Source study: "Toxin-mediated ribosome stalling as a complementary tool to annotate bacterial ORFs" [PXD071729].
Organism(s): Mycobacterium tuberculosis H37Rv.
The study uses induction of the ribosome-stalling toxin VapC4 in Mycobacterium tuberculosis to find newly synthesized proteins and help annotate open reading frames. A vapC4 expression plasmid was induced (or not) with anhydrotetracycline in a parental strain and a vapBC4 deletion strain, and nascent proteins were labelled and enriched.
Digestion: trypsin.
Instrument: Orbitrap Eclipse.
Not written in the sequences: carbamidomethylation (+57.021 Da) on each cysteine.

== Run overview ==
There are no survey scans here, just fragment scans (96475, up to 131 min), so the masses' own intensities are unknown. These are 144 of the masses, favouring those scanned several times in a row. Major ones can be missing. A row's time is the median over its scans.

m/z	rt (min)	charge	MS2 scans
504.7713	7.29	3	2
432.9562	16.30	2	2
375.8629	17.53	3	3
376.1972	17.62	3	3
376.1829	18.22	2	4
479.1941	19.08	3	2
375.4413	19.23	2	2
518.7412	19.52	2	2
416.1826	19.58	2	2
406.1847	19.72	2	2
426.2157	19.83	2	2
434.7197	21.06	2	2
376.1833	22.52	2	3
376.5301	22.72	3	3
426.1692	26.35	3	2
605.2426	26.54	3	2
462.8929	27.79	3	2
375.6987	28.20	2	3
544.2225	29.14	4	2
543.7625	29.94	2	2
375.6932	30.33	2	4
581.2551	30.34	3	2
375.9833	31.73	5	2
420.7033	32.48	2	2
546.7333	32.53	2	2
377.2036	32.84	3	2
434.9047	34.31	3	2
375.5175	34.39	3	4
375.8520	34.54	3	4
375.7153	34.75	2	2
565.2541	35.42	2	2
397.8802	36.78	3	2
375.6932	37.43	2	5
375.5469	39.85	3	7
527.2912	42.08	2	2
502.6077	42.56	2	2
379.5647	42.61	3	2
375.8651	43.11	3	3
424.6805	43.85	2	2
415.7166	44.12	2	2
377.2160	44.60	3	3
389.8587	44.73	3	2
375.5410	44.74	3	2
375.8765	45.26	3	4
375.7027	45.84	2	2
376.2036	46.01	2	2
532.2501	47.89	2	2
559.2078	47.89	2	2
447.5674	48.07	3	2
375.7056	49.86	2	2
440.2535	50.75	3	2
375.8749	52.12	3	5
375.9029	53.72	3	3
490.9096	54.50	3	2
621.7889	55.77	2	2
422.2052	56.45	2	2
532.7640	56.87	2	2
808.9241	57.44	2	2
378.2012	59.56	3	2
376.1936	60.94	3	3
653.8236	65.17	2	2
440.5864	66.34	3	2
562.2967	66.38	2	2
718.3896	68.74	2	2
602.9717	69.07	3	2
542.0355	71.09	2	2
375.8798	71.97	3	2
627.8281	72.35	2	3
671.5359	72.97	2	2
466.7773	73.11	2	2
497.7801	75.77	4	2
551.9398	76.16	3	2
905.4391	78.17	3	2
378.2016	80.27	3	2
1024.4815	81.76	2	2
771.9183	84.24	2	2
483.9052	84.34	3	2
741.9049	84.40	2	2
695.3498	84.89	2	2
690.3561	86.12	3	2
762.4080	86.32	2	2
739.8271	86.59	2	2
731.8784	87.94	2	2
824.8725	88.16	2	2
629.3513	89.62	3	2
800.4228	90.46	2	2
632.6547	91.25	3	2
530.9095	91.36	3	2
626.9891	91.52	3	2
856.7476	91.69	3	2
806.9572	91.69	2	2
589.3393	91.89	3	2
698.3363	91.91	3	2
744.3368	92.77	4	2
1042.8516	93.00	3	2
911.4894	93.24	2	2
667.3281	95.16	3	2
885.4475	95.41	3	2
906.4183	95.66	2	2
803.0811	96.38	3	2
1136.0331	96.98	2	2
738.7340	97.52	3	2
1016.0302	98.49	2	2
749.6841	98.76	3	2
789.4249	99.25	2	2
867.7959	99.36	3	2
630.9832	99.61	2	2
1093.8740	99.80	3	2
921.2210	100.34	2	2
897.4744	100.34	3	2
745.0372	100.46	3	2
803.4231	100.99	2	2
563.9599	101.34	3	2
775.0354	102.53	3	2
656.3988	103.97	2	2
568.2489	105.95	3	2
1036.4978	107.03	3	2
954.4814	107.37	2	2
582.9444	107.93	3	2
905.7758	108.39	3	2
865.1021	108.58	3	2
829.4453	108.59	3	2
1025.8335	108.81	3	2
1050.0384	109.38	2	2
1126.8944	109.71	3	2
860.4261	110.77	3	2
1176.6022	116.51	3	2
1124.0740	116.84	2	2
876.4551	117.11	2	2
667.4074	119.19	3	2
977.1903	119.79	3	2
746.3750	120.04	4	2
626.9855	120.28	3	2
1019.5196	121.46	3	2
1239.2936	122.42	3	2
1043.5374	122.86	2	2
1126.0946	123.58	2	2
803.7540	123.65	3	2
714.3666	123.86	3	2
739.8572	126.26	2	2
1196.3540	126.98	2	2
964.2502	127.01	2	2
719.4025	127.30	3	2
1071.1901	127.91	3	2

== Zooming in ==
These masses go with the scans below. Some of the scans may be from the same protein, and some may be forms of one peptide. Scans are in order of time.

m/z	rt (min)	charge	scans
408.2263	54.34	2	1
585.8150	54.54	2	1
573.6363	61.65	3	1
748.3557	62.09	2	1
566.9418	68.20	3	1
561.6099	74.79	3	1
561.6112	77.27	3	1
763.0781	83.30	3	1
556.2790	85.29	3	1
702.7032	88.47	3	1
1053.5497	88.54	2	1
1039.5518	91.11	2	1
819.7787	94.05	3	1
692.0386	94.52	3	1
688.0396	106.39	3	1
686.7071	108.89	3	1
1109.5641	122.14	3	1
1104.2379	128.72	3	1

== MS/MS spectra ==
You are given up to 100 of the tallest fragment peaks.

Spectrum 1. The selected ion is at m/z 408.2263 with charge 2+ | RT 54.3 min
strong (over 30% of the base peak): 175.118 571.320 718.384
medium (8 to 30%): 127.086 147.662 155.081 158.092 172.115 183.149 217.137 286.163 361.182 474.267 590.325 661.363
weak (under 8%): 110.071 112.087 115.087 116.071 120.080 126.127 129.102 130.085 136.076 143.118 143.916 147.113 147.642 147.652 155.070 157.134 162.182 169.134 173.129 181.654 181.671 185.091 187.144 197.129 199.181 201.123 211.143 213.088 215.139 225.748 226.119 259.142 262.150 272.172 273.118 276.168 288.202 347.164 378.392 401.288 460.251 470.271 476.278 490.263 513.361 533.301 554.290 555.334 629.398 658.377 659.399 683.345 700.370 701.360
Labelled peaks:
- immonium R-NH3, 112.087
- a2, 127.086
- b2, 155.081
- y1-NH3, 158.092
- internal SL-CO, 173.129
- y1, 175.118
- internal LT-CO, 187.144
- internal LT-H2O, 197.129
- internal SL, 201.123
- internal LT, 215.139
- b3, 226.119
- y2-NH3, 259.142
- internal AGGS, 273.118
- y2, 276.168
- y4, 476.278
- y5, 533.301
- y6, 590.325
- y7, 661.363
- y8-H2O, 700.370
- y8-NH3, 701.360
- y8, 718.384
Proposed peptide: PGAGGSLTR
ID confidence: 90%
Other possibilities: nothing close
From: PPE family immunomodulator PPE68 (PPE68, P9WHW9)

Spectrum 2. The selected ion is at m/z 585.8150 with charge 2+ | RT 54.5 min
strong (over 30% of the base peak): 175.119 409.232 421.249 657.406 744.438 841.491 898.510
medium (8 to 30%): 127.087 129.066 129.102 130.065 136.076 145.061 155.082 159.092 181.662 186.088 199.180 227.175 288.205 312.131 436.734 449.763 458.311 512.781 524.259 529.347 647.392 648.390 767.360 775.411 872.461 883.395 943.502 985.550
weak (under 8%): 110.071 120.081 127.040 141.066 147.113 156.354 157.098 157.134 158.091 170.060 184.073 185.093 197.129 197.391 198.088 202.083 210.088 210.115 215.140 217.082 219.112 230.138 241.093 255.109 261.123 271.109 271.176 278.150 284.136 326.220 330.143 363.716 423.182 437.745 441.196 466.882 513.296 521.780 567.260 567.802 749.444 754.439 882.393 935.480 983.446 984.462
Labelled peaks:
- internal GP-CO, 127.087
- b2, 129.066
- internal GS, 145.061
- internal GP, 155.082
- internal PS-CO, 157.098
- a3, 158.091
- y1, 175.119
- internal GGS-H2O, 184.073
- internal PS, 185.093
- b3, 186.088
- internal LL-CO, 199.180
- internal GGS, 202.083
- internal LL, 227.175
- b4-H2O, 255.109
- y2-NH3, 271.176
- y2, 288.205
- b5-H2O, 312.131
- b5, 330.143
- y8-H2O++, 363.716
- y9++, 421.249
- y10++, 449.763
- y4, 458.311
- y12-H2O++, 512.781
- y12++, 521.780
- y5, 529.347
- b8-H2O, 567.260
- y7, 657.406
- y8, 744.438
- y9, 841.491
- y10, 898.510
- y11, 985.550
Proposed peptide: AGGSGPSAGAGLLR
ID confidence: 99%
Other possibilities: nothing close
From: PPE family immunomodulator PPE68 (PPE68, P9WHW9)

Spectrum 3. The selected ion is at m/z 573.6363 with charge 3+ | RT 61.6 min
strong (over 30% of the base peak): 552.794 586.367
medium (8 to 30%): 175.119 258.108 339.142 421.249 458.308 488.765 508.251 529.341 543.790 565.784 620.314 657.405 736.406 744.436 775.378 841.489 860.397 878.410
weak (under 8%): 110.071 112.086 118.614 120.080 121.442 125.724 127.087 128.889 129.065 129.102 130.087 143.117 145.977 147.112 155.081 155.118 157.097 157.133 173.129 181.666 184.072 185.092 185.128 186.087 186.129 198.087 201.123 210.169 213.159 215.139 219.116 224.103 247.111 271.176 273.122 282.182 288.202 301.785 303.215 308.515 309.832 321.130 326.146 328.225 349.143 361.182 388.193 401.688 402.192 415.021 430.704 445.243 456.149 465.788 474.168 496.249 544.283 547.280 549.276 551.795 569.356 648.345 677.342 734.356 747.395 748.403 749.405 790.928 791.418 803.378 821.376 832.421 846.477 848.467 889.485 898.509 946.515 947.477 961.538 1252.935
Against scan 2, the neutral mass is about 548.27 Da heavier. The peaks in common include scan 2's y2, y4, y5, y7, y8, y9, y9++ and y10. Moved by the same mass: that scan's b2 to 677.342 (b7 here), b3 to 734.356 (b8 here), b5 to 878.410 (b10 here).
Labelled peaks:
- immonium H, 110.071
- immonium R-NH3, 112.086
- y1, 175.119
- b2-H2O, 184.072
- internal AGG, 186.087
- y2-NH3, 271.176
- internal PLA, 282.182
- y2, 288.202
- b3-H2O, 321.130
- b3, 339.142
- b9-H2O++, 402.192
- y9++, 421.249
- b10-H2O++, 430.704
- y4, 458.308
- y5, 529.341
- b5, 549.276
- y6, 586.367
- b6, 620.314
- y7, 657.405
- b7, 677.342
- b8, 734.356
- y8, 744.436
- b9-H2O, 803.378
- y9, 841.489
- b10-H2O, 860.397
- b10, 878.410
- y10, 898.509
Proposed peptide: SNHPLAGGSGPSAGAGLLR
ID confidence: 99%
Other possibilities: nothing close
From: PPE family immunomodulator PPE68 (PPE68, P9WHW9)

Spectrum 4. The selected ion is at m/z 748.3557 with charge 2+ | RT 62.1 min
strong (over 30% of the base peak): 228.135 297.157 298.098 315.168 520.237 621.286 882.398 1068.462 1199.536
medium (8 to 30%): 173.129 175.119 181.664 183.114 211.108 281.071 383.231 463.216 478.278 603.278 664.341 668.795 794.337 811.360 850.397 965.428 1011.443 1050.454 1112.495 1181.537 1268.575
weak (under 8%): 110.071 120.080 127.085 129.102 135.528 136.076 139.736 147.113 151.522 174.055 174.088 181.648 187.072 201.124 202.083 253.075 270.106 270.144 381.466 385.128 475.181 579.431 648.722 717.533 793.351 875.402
Labelled peaks:
- y1-H2O, 129.102
- y1, 147.113
- internal SL-CO, 173.129
- internal NS-CO, 174.088
- internal SL-H2O, 183.114
- internal GE, 187.072
- internal SL, 201.124
- internal NS, 202.083
- b2-NH3, 211.108
- b2, 228.135
- b3-H2O, 297.157
- b3, 315.168
- y5, 463.216
- y6, 520.237
- y7-H2O, 603.278
- y7, 621.286
- y8-H2O, 793.351
- y8-NH3, 794.337
- y8, 811.360
- y9, 882.398
- y10, 1011.443
- y11-H2O, 1050.454
- y11, 1068.462
- y12, 1181.537
- y13, 1268.575
Proposed peptide: LNSLGEAW(+3.99)TGGGSDK
ID confidence: 90%
Other possibilities: nothing close
From: PPE family immunomodulator PPE68 (PPE68, P9WHW9)

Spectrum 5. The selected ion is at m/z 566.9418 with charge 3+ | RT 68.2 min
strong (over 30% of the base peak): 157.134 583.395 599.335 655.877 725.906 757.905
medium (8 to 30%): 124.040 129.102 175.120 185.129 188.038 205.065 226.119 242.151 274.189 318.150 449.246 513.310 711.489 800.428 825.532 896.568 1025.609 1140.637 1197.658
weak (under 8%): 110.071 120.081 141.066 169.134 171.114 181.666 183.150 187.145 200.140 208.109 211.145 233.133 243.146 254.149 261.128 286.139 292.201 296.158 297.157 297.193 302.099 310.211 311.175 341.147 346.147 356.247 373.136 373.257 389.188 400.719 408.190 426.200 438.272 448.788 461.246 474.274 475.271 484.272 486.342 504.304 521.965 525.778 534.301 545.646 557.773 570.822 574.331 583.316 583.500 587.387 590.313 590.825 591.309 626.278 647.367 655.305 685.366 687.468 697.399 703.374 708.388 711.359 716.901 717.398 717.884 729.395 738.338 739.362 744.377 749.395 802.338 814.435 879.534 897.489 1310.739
Labelled peaks:
- immonium H, 110.071
- y1, 175.120
- a2, 233.133
- b2, 261.128
- y7++, 400.719
- y8++, 449.246
- y4, 461.246
- y5, 574.331
- b5-CH4SO, 591.309
- b5, 655.305
- y6-H2O, 685.366
- y6, 703.374
- b6-CH4SO, 738.338
- y7, 800.428
- b6, 802.338
- y8, 897.489
Proposed peptide: M(+15.99)LWHAM(+15.99)PPELNTAR
ID confidence: 90%
Other possibilities: nothing close
From: PPE family immunomodulator PPE68 (PPE68, P9WHW9)
Probably co-isolated: ALGM(+15.99)LGDEANKPLVVR, 3+, precursor 566.98. Ions: b2 185.129, b3 242.151, y2 274.189, y3 373.257, b4 389.188, y4 486.342, y5 583.395, y6 711.489, y7 825.532, y8 896.568, y9 1025.609, y10 1140.637, y11 1197.658, y12 1310.739

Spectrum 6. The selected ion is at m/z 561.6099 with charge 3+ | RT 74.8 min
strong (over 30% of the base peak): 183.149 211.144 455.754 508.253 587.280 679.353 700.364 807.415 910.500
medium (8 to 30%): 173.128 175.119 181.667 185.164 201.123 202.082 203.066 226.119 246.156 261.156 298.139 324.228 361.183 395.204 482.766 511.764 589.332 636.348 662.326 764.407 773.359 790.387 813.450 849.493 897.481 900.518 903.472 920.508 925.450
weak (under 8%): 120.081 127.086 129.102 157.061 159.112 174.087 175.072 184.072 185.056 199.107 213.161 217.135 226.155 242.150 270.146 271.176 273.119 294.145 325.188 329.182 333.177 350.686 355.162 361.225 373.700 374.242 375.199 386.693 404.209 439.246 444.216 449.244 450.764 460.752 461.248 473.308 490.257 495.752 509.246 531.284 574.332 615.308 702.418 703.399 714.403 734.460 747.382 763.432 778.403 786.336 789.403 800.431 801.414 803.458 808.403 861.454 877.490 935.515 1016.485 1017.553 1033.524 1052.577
Compared with scan 5, the neutral mass is about 16.00 Da lighter. Shared peaks include that scan's y1, y4, y5, y7, y8 and y8++. Shifted by that mass: scan 5's b6 to 786.336.
Labelled peaks:
- y1, 175.119
- a2, 217.135
- y2, 246.156
- y4-NH3, 444.216
- y8++, 449.244
- y4, 461.248
- y5, 574.332
- b6, 786.336
- y7, 800.431
- y8, 897.481
Proposed peptide: MLWHAM(+15.99)PPELNTAR
ID confidence: 85%
Other possibilities: nothing close
From: PPE family immunomodulator PPE68 (PPE68, P9WHW9)
Probably co-isolated: IVPIIPDEAR, 2+, precursor 561.83. Ions: b2 213.161, y3 375.199, y5 587.280, y6 700.364, y7 813.450, y8 910.500

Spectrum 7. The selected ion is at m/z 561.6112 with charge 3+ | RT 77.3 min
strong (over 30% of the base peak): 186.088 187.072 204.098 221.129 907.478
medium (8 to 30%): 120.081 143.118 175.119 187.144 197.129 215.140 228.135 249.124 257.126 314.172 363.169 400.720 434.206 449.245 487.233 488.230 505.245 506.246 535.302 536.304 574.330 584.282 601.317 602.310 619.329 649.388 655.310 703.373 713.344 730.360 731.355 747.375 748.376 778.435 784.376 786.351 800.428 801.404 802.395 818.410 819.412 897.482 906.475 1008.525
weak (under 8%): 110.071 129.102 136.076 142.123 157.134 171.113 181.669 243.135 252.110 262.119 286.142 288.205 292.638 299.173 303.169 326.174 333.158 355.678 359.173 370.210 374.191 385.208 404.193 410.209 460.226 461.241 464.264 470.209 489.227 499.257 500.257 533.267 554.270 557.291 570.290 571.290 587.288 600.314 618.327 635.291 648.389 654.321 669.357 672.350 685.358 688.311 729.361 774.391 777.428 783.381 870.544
The same precursor as scan 6, but 2 min later. A modification may sit on another residue here, which would move the fragments between the two sites. Recurring here: scan 6's b6, y1, y4, y5, y7, y8 and y8++.
Labelled peaks:
- immonium H, 110.071
- y1, 175.119
- b2-CH4SO, 197.129
- b4++, 292.638
- y7++, 400.720
- y8++, 449.245
- y4, 461.241
- y9-NH3++, 506.246
- y5, 574.330
- b5, 655.310
- y6-H2O, 685.358
- y6, 703.373
- b6, 786.351
- y7, 800.428
- y8, 897.482
Proposed peptide: M(+15.99)LWHAMPPELNTAR
ID confidence: 80%
Other possibilities: MLWHAM(+15.99)PPELNTAR, 10%
Same sequence; the site is what is uncertain.
From: PPE family immunomodulator PPE68 (PPE68, P9WHW9)
Probably co-isolated: TFNAALEAVQG, 2+, precursor 560.79. Ions: y2 204.098, b2 249.124, y3 303.169, b3 363.169, b4 434.206, b5 505.245, b6 618.327, b8 818.410

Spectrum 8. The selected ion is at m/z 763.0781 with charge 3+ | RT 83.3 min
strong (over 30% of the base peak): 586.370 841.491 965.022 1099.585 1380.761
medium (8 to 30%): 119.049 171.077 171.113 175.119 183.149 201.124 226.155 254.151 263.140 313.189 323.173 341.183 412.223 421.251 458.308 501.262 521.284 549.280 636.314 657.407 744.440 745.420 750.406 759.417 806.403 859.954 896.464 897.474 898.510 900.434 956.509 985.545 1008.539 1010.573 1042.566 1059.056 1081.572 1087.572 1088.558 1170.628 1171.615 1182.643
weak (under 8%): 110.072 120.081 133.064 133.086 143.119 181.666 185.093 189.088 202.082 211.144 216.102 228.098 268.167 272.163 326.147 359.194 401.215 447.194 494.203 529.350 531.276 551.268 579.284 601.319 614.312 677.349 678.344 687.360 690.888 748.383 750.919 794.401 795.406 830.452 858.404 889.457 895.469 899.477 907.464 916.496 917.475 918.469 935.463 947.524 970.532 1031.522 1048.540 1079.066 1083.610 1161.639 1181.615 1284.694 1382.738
Relative to scan 3, this peptide measures about 568.33 Da heavier. Recurring here: that scan's y4, y5, y6, y7, y8, y9, y9++ and y10. Shifted by that mass: that scan's b3 to 907.464 (b9 here).
Labelled peaks:
- immonium H, 110.072
- a2, 143.119
- internal TS-H2O, 171.077
- b2, 171.113
- y1, 175.119
- internal PL-CO, 183.149
- internal SP, 185.093
- internal TS, 189.088
- internal LS, 201.124
- internal SN, 202.082
- internal PL, 211.144
- b3-H2O, 254.151
- b3, 272.163
- b4-H2O, 341.183
- b4, 359.194
- internal PLSN, 412.223
- y9++, 421.251
- y4, 458.308
- y5, 529.350
- internal PLSNH, 549.280
- y6, 586.370
- y7, 657.407
- y16++, 690.888
- y8, 744.440
- y17-H2O++, 750.406
- y17++, 759.417
- y9, 841.491
- y19++, 859.954
- b9-H2O, 889.457
- y10, 898.510
- b9, 907.464
- y20++, 916.496
- b22-NH3++, 935.463
- y21-NH3++, 956.509
- y21++, 965.022
- y11, 985.545
- y22++, 1008.539
- y12, 1042.566
- b24-NH3++, 1048.540
- y23++, 1059.056
- y24-NH3++, 1079.066
- y13-H2O, 1081.572
- y24++, 1087.572
- y13, 1099.585
- y14, 1170.628
- b12-NH3, 1171.615
- y16, 1380.761
Proposed peptide: LGTSPLSNHPLAGGSGPSAGAGLLR
ID confidence: 99%
Other possibilities: nothing close
From: PPE family immunomodulator PPE68 (PPE68, P9WHW9)

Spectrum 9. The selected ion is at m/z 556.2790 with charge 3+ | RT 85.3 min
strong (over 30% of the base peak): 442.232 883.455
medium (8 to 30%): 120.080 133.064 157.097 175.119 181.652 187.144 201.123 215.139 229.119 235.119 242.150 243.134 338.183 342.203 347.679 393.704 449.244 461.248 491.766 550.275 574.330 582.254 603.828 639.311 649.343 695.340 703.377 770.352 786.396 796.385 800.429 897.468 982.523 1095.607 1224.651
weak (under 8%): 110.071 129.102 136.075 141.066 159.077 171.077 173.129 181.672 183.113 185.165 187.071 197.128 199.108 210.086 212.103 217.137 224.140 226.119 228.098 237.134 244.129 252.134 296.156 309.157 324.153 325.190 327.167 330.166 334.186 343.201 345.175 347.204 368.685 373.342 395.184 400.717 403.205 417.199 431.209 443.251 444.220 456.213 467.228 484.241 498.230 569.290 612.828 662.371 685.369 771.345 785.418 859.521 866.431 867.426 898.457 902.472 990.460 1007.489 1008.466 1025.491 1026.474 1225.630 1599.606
Against scan 6, this peptide measures about 15.99 Da lighter. The peaks in common include scan 6's y1, y4, y5, y7, y8 and y8++. Shifted by that mass: that scan's b6 to 770.352.
Labelled peaks:
- immonium H, 110.071
- y1, 175.119
- a2, 217.137
- y3, 347.204
- internal WHA, 395.184
- y7++, 400.717
- b3, 431.209
- y4-NH3, 444.220
- y8++, 449.244
- y4, 461.248
- y10++, 550.275
- y5, 574.330
- b5, 639.311
- y6-H2O, 685.369
- y6, 703.377
- b6, 770.352
- y7, 800.429
- y8, 897.468
Proposed peptide: MLWHAMPPELNTAR
ID confidence: 99%
Other possibilities: nothing close
From: PPE family immunomodulator PPE68 (PPE68, P9WHW9)
Probably co-isolated: VGSTVELVPHVFGGNR, 3+, precursor 556.63. Ions: b2 157.097, b3 244.129, b4 345.175, y4 403.205, y6 649.343, y8 883.455, y9 982.523, y10 1095.607, y11 1224.651

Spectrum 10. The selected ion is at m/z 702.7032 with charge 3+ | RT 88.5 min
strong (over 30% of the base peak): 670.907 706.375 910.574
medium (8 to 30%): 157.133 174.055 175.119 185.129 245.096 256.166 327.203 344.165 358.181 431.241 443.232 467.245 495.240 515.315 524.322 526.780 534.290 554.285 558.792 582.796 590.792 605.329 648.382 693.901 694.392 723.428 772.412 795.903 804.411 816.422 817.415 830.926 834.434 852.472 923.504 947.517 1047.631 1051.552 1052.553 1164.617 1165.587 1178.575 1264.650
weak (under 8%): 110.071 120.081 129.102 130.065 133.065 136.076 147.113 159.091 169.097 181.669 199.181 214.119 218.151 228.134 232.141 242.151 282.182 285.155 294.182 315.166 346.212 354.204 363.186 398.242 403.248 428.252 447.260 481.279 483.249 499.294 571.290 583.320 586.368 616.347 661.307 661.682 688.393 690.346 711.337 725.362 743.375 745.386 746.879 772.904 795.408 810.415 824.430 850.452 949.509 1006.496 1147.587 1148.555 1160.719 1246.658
Labelled peaks:
- y1-H2O, 129.102
- y1, 147.113
- a2, 157.133
- immonium W, 159.091
- b2, 185.129
- internal AAA, 214.119
- y2, 218.151
- b3, 256.166
- internal AAAT, 315.166
- b4, 327.203
- internal PM(+15.99)V, 344.165
- y3, 346.212
- b5, 398.242
- internal PM(+15.99)VV, 443.232
- y4, 447.260
- b6-H2O, 481.279
- b6, 499.294
- y5, 534.290
- y6, 605.329
- internal PM(+15.99)VVW(+31.99), 661.307
- y7, 706.375
- b8-H2O, 725.362
- b8, 743.375
- y13-H2O++, 746.879
- y14-CH4SO++, 772.412
- y14-H2O++, 795.408
- y14-NH3++, 795.903
- y14++, 804.411
- y8-H2O, 816.422
- y8-NH3, 817.415
- b9-H2O, 824.430
- y8, 834.434
- b10-H2O, 923.504
- y9, 947.517
- y10-H2O, 1147.587
- y10-NH3, 1148.555
- y10, 1165.587
- y11-H2O, 1246.658
- y11, 1264.650
Proposed peptide: ALAAATPM(+15.99)VVW(+31.99)LQTASTQAK
ID confidence: 90%
Other possibilities: nothing close
From: PPE family immunomodulator PPE68 (PPE68, P9WHW9)

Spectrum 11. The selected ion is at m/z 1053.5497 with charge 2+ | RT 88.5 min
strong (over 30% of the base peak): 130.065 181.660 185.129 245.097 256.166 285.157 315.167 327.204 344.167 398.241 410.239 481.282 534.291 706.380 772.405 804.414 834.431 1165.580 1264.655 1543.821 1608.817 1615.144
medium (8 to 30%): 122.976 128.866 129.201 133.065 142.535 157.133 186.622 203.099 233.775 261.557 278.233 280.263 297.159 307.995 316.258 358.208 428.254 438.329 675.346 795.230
The same neutral mass as scan 10, at another charge and at about the same time. The peaks in common include scan 10's b4, b5, y5, y7, y8, y10, y11 and y14++.
Labelled peaks:
- a2, 157.133
- b2, 185.129
- internal PM(+15.99), 245.097
- b3, 256.166
- internal AAAT, 315.167
- b4, 327.204
- internal PM(+15.99)V, 344.167
- b5, 398.241
- b6-H2O, 481.282
- y5, 534.291
- y7, 706.380
- y14++, 804.414
- y8, 834.431
- y10, 1165.580
- y11, 1264.655
- y14-CH4SO, 1543.821
Proposed peptide: ALAAATPM(+15.99)VVW(+31.99)LQTASTQAK
ID confidence: 85%
Other possibilities: nothing close
From: PPE family immunomodulator PPE68 (PPE68, P9WHW9)

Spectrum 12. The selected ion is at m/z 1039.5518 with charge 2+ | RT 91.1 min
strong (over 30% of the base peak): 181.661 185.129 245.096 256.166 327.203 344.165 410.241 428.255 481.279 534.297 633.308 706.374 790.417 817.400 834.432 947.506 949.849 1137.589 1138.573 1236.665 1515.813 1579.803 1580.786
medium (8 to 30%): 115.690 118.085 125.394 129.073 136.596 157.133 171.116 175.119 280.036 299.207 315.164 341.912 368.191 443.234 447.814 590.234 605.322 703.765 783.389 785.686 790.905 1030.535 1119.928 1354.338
Against scan 11, the neutral mass is about 28.00 Da lighter. The peaks in common include scan 11's b2, b3, b4, y5, y7 and y8. Shifted by that mass, divided by the ion's charge: scan 11's y10 to 1137.589, y11 to 1236.665, y14++ to 790.417.
Labelled peaks:
- a2, 157.133
- b2, 185.129
- internal PM(+15.99), 245.096
- b3, 256.166
- a4, 299.207
- b4, 327.203
- internal PM(+15.99)V, 344.165
- internal PM(+15.99)VV, 443.234
- b6-H2O, 481.279
- y5, 534.297
- y6, 605.322
- internal PM(+15.99)VVW(+3.99), 633.308
- y7, 706.374
- y14++, 790.417
- y8-NH3, 817.400
- y8, 834.432
- y9, 947.506
- prec-H2O++, 1030.535
- y10, 1137.589
- y11, 1236.665
- y14-CH4SO, 1515.813
- y14, 1579.803
Proposed peptide: ALAAATPM(+15.99)VVW(+3.99)LQTASTQAK
ID confidence: 85%
Other possibilities: nothing close
From: PPE family immunomodulator PPE68 (PPE68, P9WHW9)

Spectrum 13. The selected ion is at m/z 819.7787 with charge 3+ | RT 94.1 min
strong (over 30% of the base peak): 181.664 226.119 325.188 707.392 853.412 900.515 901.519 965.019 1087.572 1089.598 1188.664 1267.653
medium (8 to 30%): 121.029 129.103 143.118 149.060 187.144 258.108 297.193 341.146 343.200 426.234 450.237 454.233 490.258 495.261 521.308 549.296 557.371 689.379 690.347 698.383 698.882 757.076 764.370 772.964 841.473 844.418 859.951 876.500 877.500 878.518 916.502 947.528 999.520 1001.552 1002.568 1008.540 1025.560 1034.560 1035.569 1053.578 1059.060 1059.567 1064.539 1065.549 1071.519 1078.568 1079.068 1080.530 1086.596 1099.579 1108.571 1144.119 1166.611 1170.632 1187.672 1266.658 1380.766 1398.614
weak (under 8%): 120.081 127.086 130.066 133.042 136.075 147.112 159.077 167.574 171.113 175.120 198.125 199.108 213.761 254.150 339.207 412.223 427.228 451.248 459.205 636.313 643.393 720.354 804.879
Against scan 8, this peptide measures about 170.10 Da heavier. Shared peaks include scan 8's y14, y16, y19++, y20++, y21++, y22++, y23++ and y24++.
Labelled peaks:
- a2, 143.118
- b2, 171.113
- y1, 175.120
- internal PLAG, 339.207
- internal PLSN, 412.223
- y19++, 859.951
- y20++, 916.502
- y21++, 965.019
- y22-H2O++, 999.520
- y22++, 1008.540
- y23++, 1059.060
- b11-H2O, 1059.567
- y24-H2O++, 1078.568
- y24-NH3++, 1079.068
- y24++, 1087.572
- y13, 1099.579
- y25++, 1144.119
- y14, 1170.632
- y16, 1380.766
Proposed peptide: GLLGTSPLSNHPLAGGSGPSAGAGLLR
ID confidence: 90%
Other possibilities: nothing close
From: PPE family immunomodulator PPE68 (PPE68, P9WHW9)
Probably co-isolated: AEGITMSAPYLSQLR, 2+, precursor 818.92. Ions: b3 258.108, y7 876.500, y8 947.528, y9 1034.560, y11 1266.658

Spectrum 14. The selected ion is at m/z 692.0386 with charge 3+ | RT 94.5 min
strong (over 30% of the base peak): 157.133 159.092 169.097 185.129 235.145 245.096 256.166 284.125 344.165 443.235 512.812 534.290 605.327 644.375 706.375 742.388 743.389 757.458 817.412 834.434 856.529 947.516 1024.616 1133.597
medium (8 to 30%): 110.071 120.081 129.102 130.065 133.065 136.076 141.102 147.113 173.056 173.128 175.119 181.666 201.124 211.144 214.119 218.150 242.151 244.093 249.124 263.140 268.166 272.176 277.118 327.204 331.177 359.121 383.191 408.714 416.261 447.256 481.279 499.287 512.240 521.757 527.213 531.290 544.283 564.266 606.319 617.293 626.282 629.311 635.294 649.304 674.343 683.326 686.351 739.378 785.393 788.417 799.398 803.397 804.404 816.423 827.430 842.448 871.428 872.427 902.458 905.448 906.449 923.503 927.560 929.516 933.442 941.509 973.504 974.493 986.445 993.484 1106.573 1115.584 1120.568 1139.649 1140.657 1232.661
Against scan 12, this peptide measures about 4.00 Da lighter. Recurring here: scan 12's b2, b3, b4, y5, y6, y7, y8 and y9. Shifted by that mass, divided by the ion's charge: that scan's y10 to 1133.597, y11 to 1232.661, y14++ to 788.417.
Labelled peaks:
- y1-H2O, 129.102
- y1, 147.113
- a2, 157.133
- immonium W, 159.092
- b2, 185.129
- y2-NH3, 201.124
- internal AAA, 214.119
- y2, 218.150
- b3, 256.166
- b4, 327.204
- internal PM(+15.99)V, 344.165
- y8-H2O++, 408.714
- internal PM(+15.99)VV, 443.235
- y4, 447.256
- b6-H2O, 481.279
- b6, 499.287
- y5, 534.290
- y6, 605.327
- internal PM(+15.99)VVW, 629.311
- y7, 706.375
- y14++, 788.417
- y8-H2O, 816.423
- y8-NH3, 817.412
- y8, 834.434
- b9, 842.448
- b10-H2O, 923.503
- y9-H2O, 929.516
- b10, 941.509
- y9, 947.516
- y10-H2O, 1115.584
- y10, 1133.597
- y11, 1232.661
Proposed peptide: ALAAATPM(+15.99)VVWLQTASTQAK
ID confidence: 99%
Other possibilities: nothing close
From: PPE family immunomodulator PPE68 (PPE68, P9WHW9)
Probably co-isolated: DGADPAVIIDQLR, 2+, precursor 691.87. Ions: b2 173.056, y1 175.119, b3 244.093, b4 359.121, y3 416.261, b6 527.213, y4 531.290, b7 626.282, y5 644.375, y6 757.458, y7 856.529, y8 927.560, y9 1024.616, y10 1139.649

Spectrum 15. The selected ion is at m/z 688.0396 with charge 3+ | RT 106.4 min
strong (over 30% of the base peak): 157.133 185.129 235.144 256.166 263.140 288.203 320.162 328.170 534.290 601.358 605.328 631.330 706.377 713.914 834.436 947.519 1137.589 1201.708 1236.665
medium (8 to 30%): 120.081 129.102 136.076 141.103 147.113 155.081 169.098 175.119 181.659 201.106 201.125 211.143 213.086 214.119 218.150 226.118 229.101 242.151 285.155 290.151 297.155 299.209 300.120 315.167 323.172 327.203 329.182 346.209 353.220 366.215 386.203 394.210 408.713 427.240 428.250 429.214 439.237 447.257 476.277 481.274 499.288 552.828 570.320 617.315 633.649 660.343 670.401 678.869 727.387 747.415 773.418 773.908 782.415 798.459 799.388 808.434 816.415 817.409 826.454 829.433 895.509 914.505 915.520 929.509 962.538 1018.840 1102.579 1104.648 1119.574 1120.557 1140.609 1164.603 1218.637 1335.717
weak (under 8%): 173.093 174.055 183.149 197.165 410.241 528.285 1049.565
Relative to scan 12, this peptide measures about 15.99 Da lighter. Shared peaks include that scan's b4, y5, y6, y7, y8, y9, y10 and y11. Moved by the same mass, divided by the ion's charge: scan 12's y14++ to 782.415.
Labelled peaks:
- y1-H2O, 129.102
- y1, 147.113
- internal AT-H2O, 155.081
- a2, 157.133
- internal AT, 173.093
- b2, 185.129
- internal PM-CO, 201.106
- y2-NH3, 201.125
- internal AAA, 214.119
- y2, 218.150
- internal PM, 229.101
- internal LQ, 242.151
- b3, 256.166
- internal VW(+3.99), 290.151
- a4, 299.209
- internal AAAT, 315.167
- b4, 327.203
- internal PMV, 328.170
- y3-NH3, 329.182
- y3, 346.209
- y8-H2O++, 408.713
- internal PMVV, 427.240
- y4, 447.257
- b6-H2O, 481.274
- b6, 499.288
- y5, 534.290
- y6, 605.328
- internal PMVVW(+3.99), 617.315
- y7, 706.377
- b8, 727.387
- y14-H2O++, 773.418
- y14-NH3++, 773.908
- y14++, 782.415
- a9, 798.459
- b9-H2O, 808.434
- y8-H2O, 816.415
- y8-NH3, 817.409
- b9, 826.454
- y8, 834.436
- y9-H2O, 929.509
- y9, 947.519
- y10-H2O, 1119.574
- y10-NH3, 1120.557
- y10, 1137.589
- y11-H2O, 1218.637
- y11, 1236.665
- y12, 1335.717
Proposed peptide: ALAAATPMVVW(+3.99)LQTASTQAK
ID confidence: 85%
Other possibilities: nothing close
From: PPE family immunomodulator PPE68 (PPE68, P9WHW9)

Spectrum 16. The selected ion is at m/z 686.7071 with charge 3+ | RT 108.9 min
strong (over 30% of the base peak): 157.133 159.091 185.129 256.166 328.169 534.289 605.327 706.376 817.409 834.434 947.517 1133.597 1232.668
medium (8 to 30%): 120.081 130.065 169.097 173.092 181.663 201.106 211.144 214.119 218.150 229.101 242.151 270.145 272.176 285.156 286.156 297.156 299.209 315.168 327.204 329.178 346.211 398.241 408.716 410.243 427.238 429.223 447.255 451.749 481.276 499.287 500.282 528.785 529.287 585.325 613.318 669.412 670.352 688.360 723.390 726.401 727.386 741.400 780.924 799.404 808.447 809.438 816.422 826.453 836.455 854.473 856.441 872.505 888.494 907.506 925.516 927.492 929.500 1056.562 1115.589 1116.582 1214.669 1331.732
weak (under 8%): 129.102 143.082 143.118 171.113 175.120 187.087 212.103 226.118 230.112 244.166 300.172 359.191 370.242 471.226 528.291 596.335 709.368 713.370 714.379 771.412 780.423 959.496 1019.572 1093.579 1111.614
Against scan 15, this peptide measures about 4.00 Da lighter. The peaks in common include scan 15's y2, y3, y4, y5, y6, y7, y8 and y9. Moved by the same mass, divided by the ion's charge: scan 15's y10 to 1133.597, y11 to 1232.668, y12 to 1331.732, y14++ to 780.423.
Labelled peaks:
- y1-H2O, 129.102
- internal AA, 143.082
- a2, 157.133
- immonium W, 159.091
- internal AT, 173.092
- b2, 185.129
- internal PM-CO, 201.106
- internal QT-H2O, 212.103
- internal AAA, 214.119
- y2, 218.150
- internal PM, 229.101
- internal QT, 230.112
- internal LQ, 242.151
- b3, 256.166
- internal ATP, 270.145
- internal WL-CO, 272.176
- internal VW, 286.156
- a4, 299.209
- internal WL, 300.172
- internal AAAT, 315.168
- b4, 327.204
- internal PMV, 328.169
- y3-NH3, 329.178
- y3, 346.211
- b5, 398.241
- y8-H2O++, 408.716
- internal PMVV, 427.238
- y4, 447.255
- b6-H2O, 481.276
- b6, 499.287
- y5, 534.289
- b7, 596.335
- y6, 605.327
- internal PMVVW, 613.318
- y7-H2O, 688.360
- y7, 706.376
- b8-H2O, 709.368
- internal PMVVWL, 726.401
- b8, 727.386
- y14-H2O++, 771.412
- y14++, 780.423
- y14++ M+1, 780.924
- b9-H2O, 808.447
- y8-H2O, 816.422
- y8-NH3, 817.409
- b9, 826.453
- y8, 834.434
- b10-H2O, 907.506
- b10, 925.516
- y9-H2O, 929.500
- y9, 947.517
- b11-H2O, 1093.579
- y10-H2O, 1115.589
- y10-NH3, 1116.582
- y10, 1133.597
- y11-H2O, 1214.669
- y11, 1232.668
- y12, 1331.732
Proposed peptide: ALAAATPMVVWLQTASTQAK
ID confidence: 99%
Other possibilities: nothing close
From: PPE family immunomodulator PPE68 (PPE68, P9WHW9)

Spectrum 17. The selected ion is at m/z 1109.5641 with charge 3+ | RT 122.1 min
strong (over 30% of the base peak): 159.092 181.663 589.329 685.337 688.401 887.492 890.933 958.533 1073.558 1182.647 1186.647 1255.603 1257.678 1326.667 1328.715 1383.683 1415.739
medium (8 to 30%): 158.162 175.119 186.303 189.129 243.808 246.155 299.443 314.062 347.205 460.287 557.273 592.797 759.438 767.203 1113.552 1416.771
Labelled peaks:
- immonium W, 159.092
- y1, 175.119
- y2, 246.155
- y3, 347.205
- y4, 460.287
- y5, 589.329
- b8, 685.337
- y6, 688.401
- y7, 759.438
- y8, 887.492
- y9, 958.533
- y10, 1073.558
- b12, 1113.552
- y11, 1186.647
- b14, 1255.603
- y12, 1257.678
- b15, 1326.667
- y13, 1328.715
- b16, 1383.683
- y14, 1415.739
Proposed peptide: LM(+15.99)AGAGPAPM(+15.99)LAAAAGWQTLSAALDAQAVELTAR
ID confidence: 99%
Other possibilities: nothing close
From: PPE family immunomodulator PPE68 (PPE68, P9WHW9)

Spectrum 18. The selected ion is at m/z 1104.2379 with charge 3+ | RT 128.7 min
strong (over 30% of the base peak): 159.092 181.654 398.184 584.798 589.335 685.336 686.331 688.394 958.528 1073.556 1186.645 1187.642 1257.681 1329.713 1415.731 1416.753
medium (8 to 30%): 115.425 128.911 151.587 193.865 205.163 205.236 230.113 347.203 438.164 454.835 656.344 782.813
Compared with scan 17, the neutral mass is about 15.98 Da lighter. The peaks in common include scan 17's y3, y5, y6, y9, y10, y11, y12 and y14.
Labelled peaks:
- immonium W, 159.092
- internal QT, 230.113
- y3, 347.203
- y5, 589.335
- y13-NH3++, 656.344
- b8, 685.336
- y6, 688.394
- y9, 958.528
- y10, 1073.556
- y11, 1186.645
- y11 M+1, 1187.642
- y12, 1257.681
- y14, 1415.731
Proposed peptide: LM(+15.99)AGAGPAPMLAAAAGWQTLSAALDAQAVELTAR
ID confidence: 80%
Other possibilities: LMAGAGPAPM(+15.99)LAAAAGWQTLSAALDAQAVELTAR, 10%
Same sequence; the site is what is uncertain.
From: PPE family immunomodulator PPE68 (PPE68, P9WHW9)

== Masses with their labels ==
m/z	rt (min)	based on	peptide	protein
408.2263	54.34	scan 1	PGAGGSLTR	PPE68
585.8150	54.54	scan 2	AGGSGPSAGAGLLR	PPE68
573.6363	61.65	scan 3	SNHPLAGGSGPSAGAGLLR	PPE68
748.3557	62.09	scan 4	LNSLGEAW(+3.99)TGGGSDK	PPE68
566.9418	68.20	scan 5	M(+15.99)LWHAM(+15.99)PPELNTAR	PPE68
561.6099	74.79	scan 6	MLWHAM(+15.99)PPELNTAR	PPE68
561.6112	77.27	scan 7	M(+15.99)LWHAMPPELNTAR (site uncertain)	PPE68
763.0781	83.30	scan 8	LGTSPLSNHPLAGGSGPSAGAGLLR	PPE68
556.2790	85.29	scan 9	MLWHAMPPELNTAR	PPE68
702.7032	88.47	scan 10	ALAAATPM(+15.99)VVW(+31.99)LQTASTQAK	PPE68
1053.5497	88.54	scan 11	ALAAATPM(+15.99)VVW(+31.99)LQTASTQAK	PPE68
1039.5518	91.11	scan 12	ALAAATPM(+15.99)VVW(+3.99)LQTASTQAK	PPE68
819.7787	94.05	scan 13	GLLGTSPLSNHPLAGGSGPSAGAGLLR	PPE68
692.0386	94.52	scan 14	ALAAATPM(+15.99)VVWLQTASTQAK	PPE68
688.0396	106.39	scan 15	ALAAATPMVVW(+3.99)LQTASTQAK	PPE68
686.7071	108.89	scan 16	ALAAATPMVVWLQTASTQAK	PPE68
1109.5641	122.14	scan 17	LM(+15.99)AGAGPAPM(+15.99)LAAAAGWQTLSAALDAQAVELTAR	PPE68
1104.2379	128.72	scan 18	LM(+15.99)AGAGPAPMLAAAAGWQTLSAALDAQAVELTAR (site uncertain)	PPE68

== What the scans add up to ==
- Scans 1, 2, 3, 4, 5, 6, 7, 8, 9, 10, 11, 12, 13, 14, 15, 16, 17 and 18: 9 peptides of PPE family immunomodulator PPE68 (PPE68, P9WHW9). These scans cover residues 1-83, 253-279 and 284-292 of its 368 residues.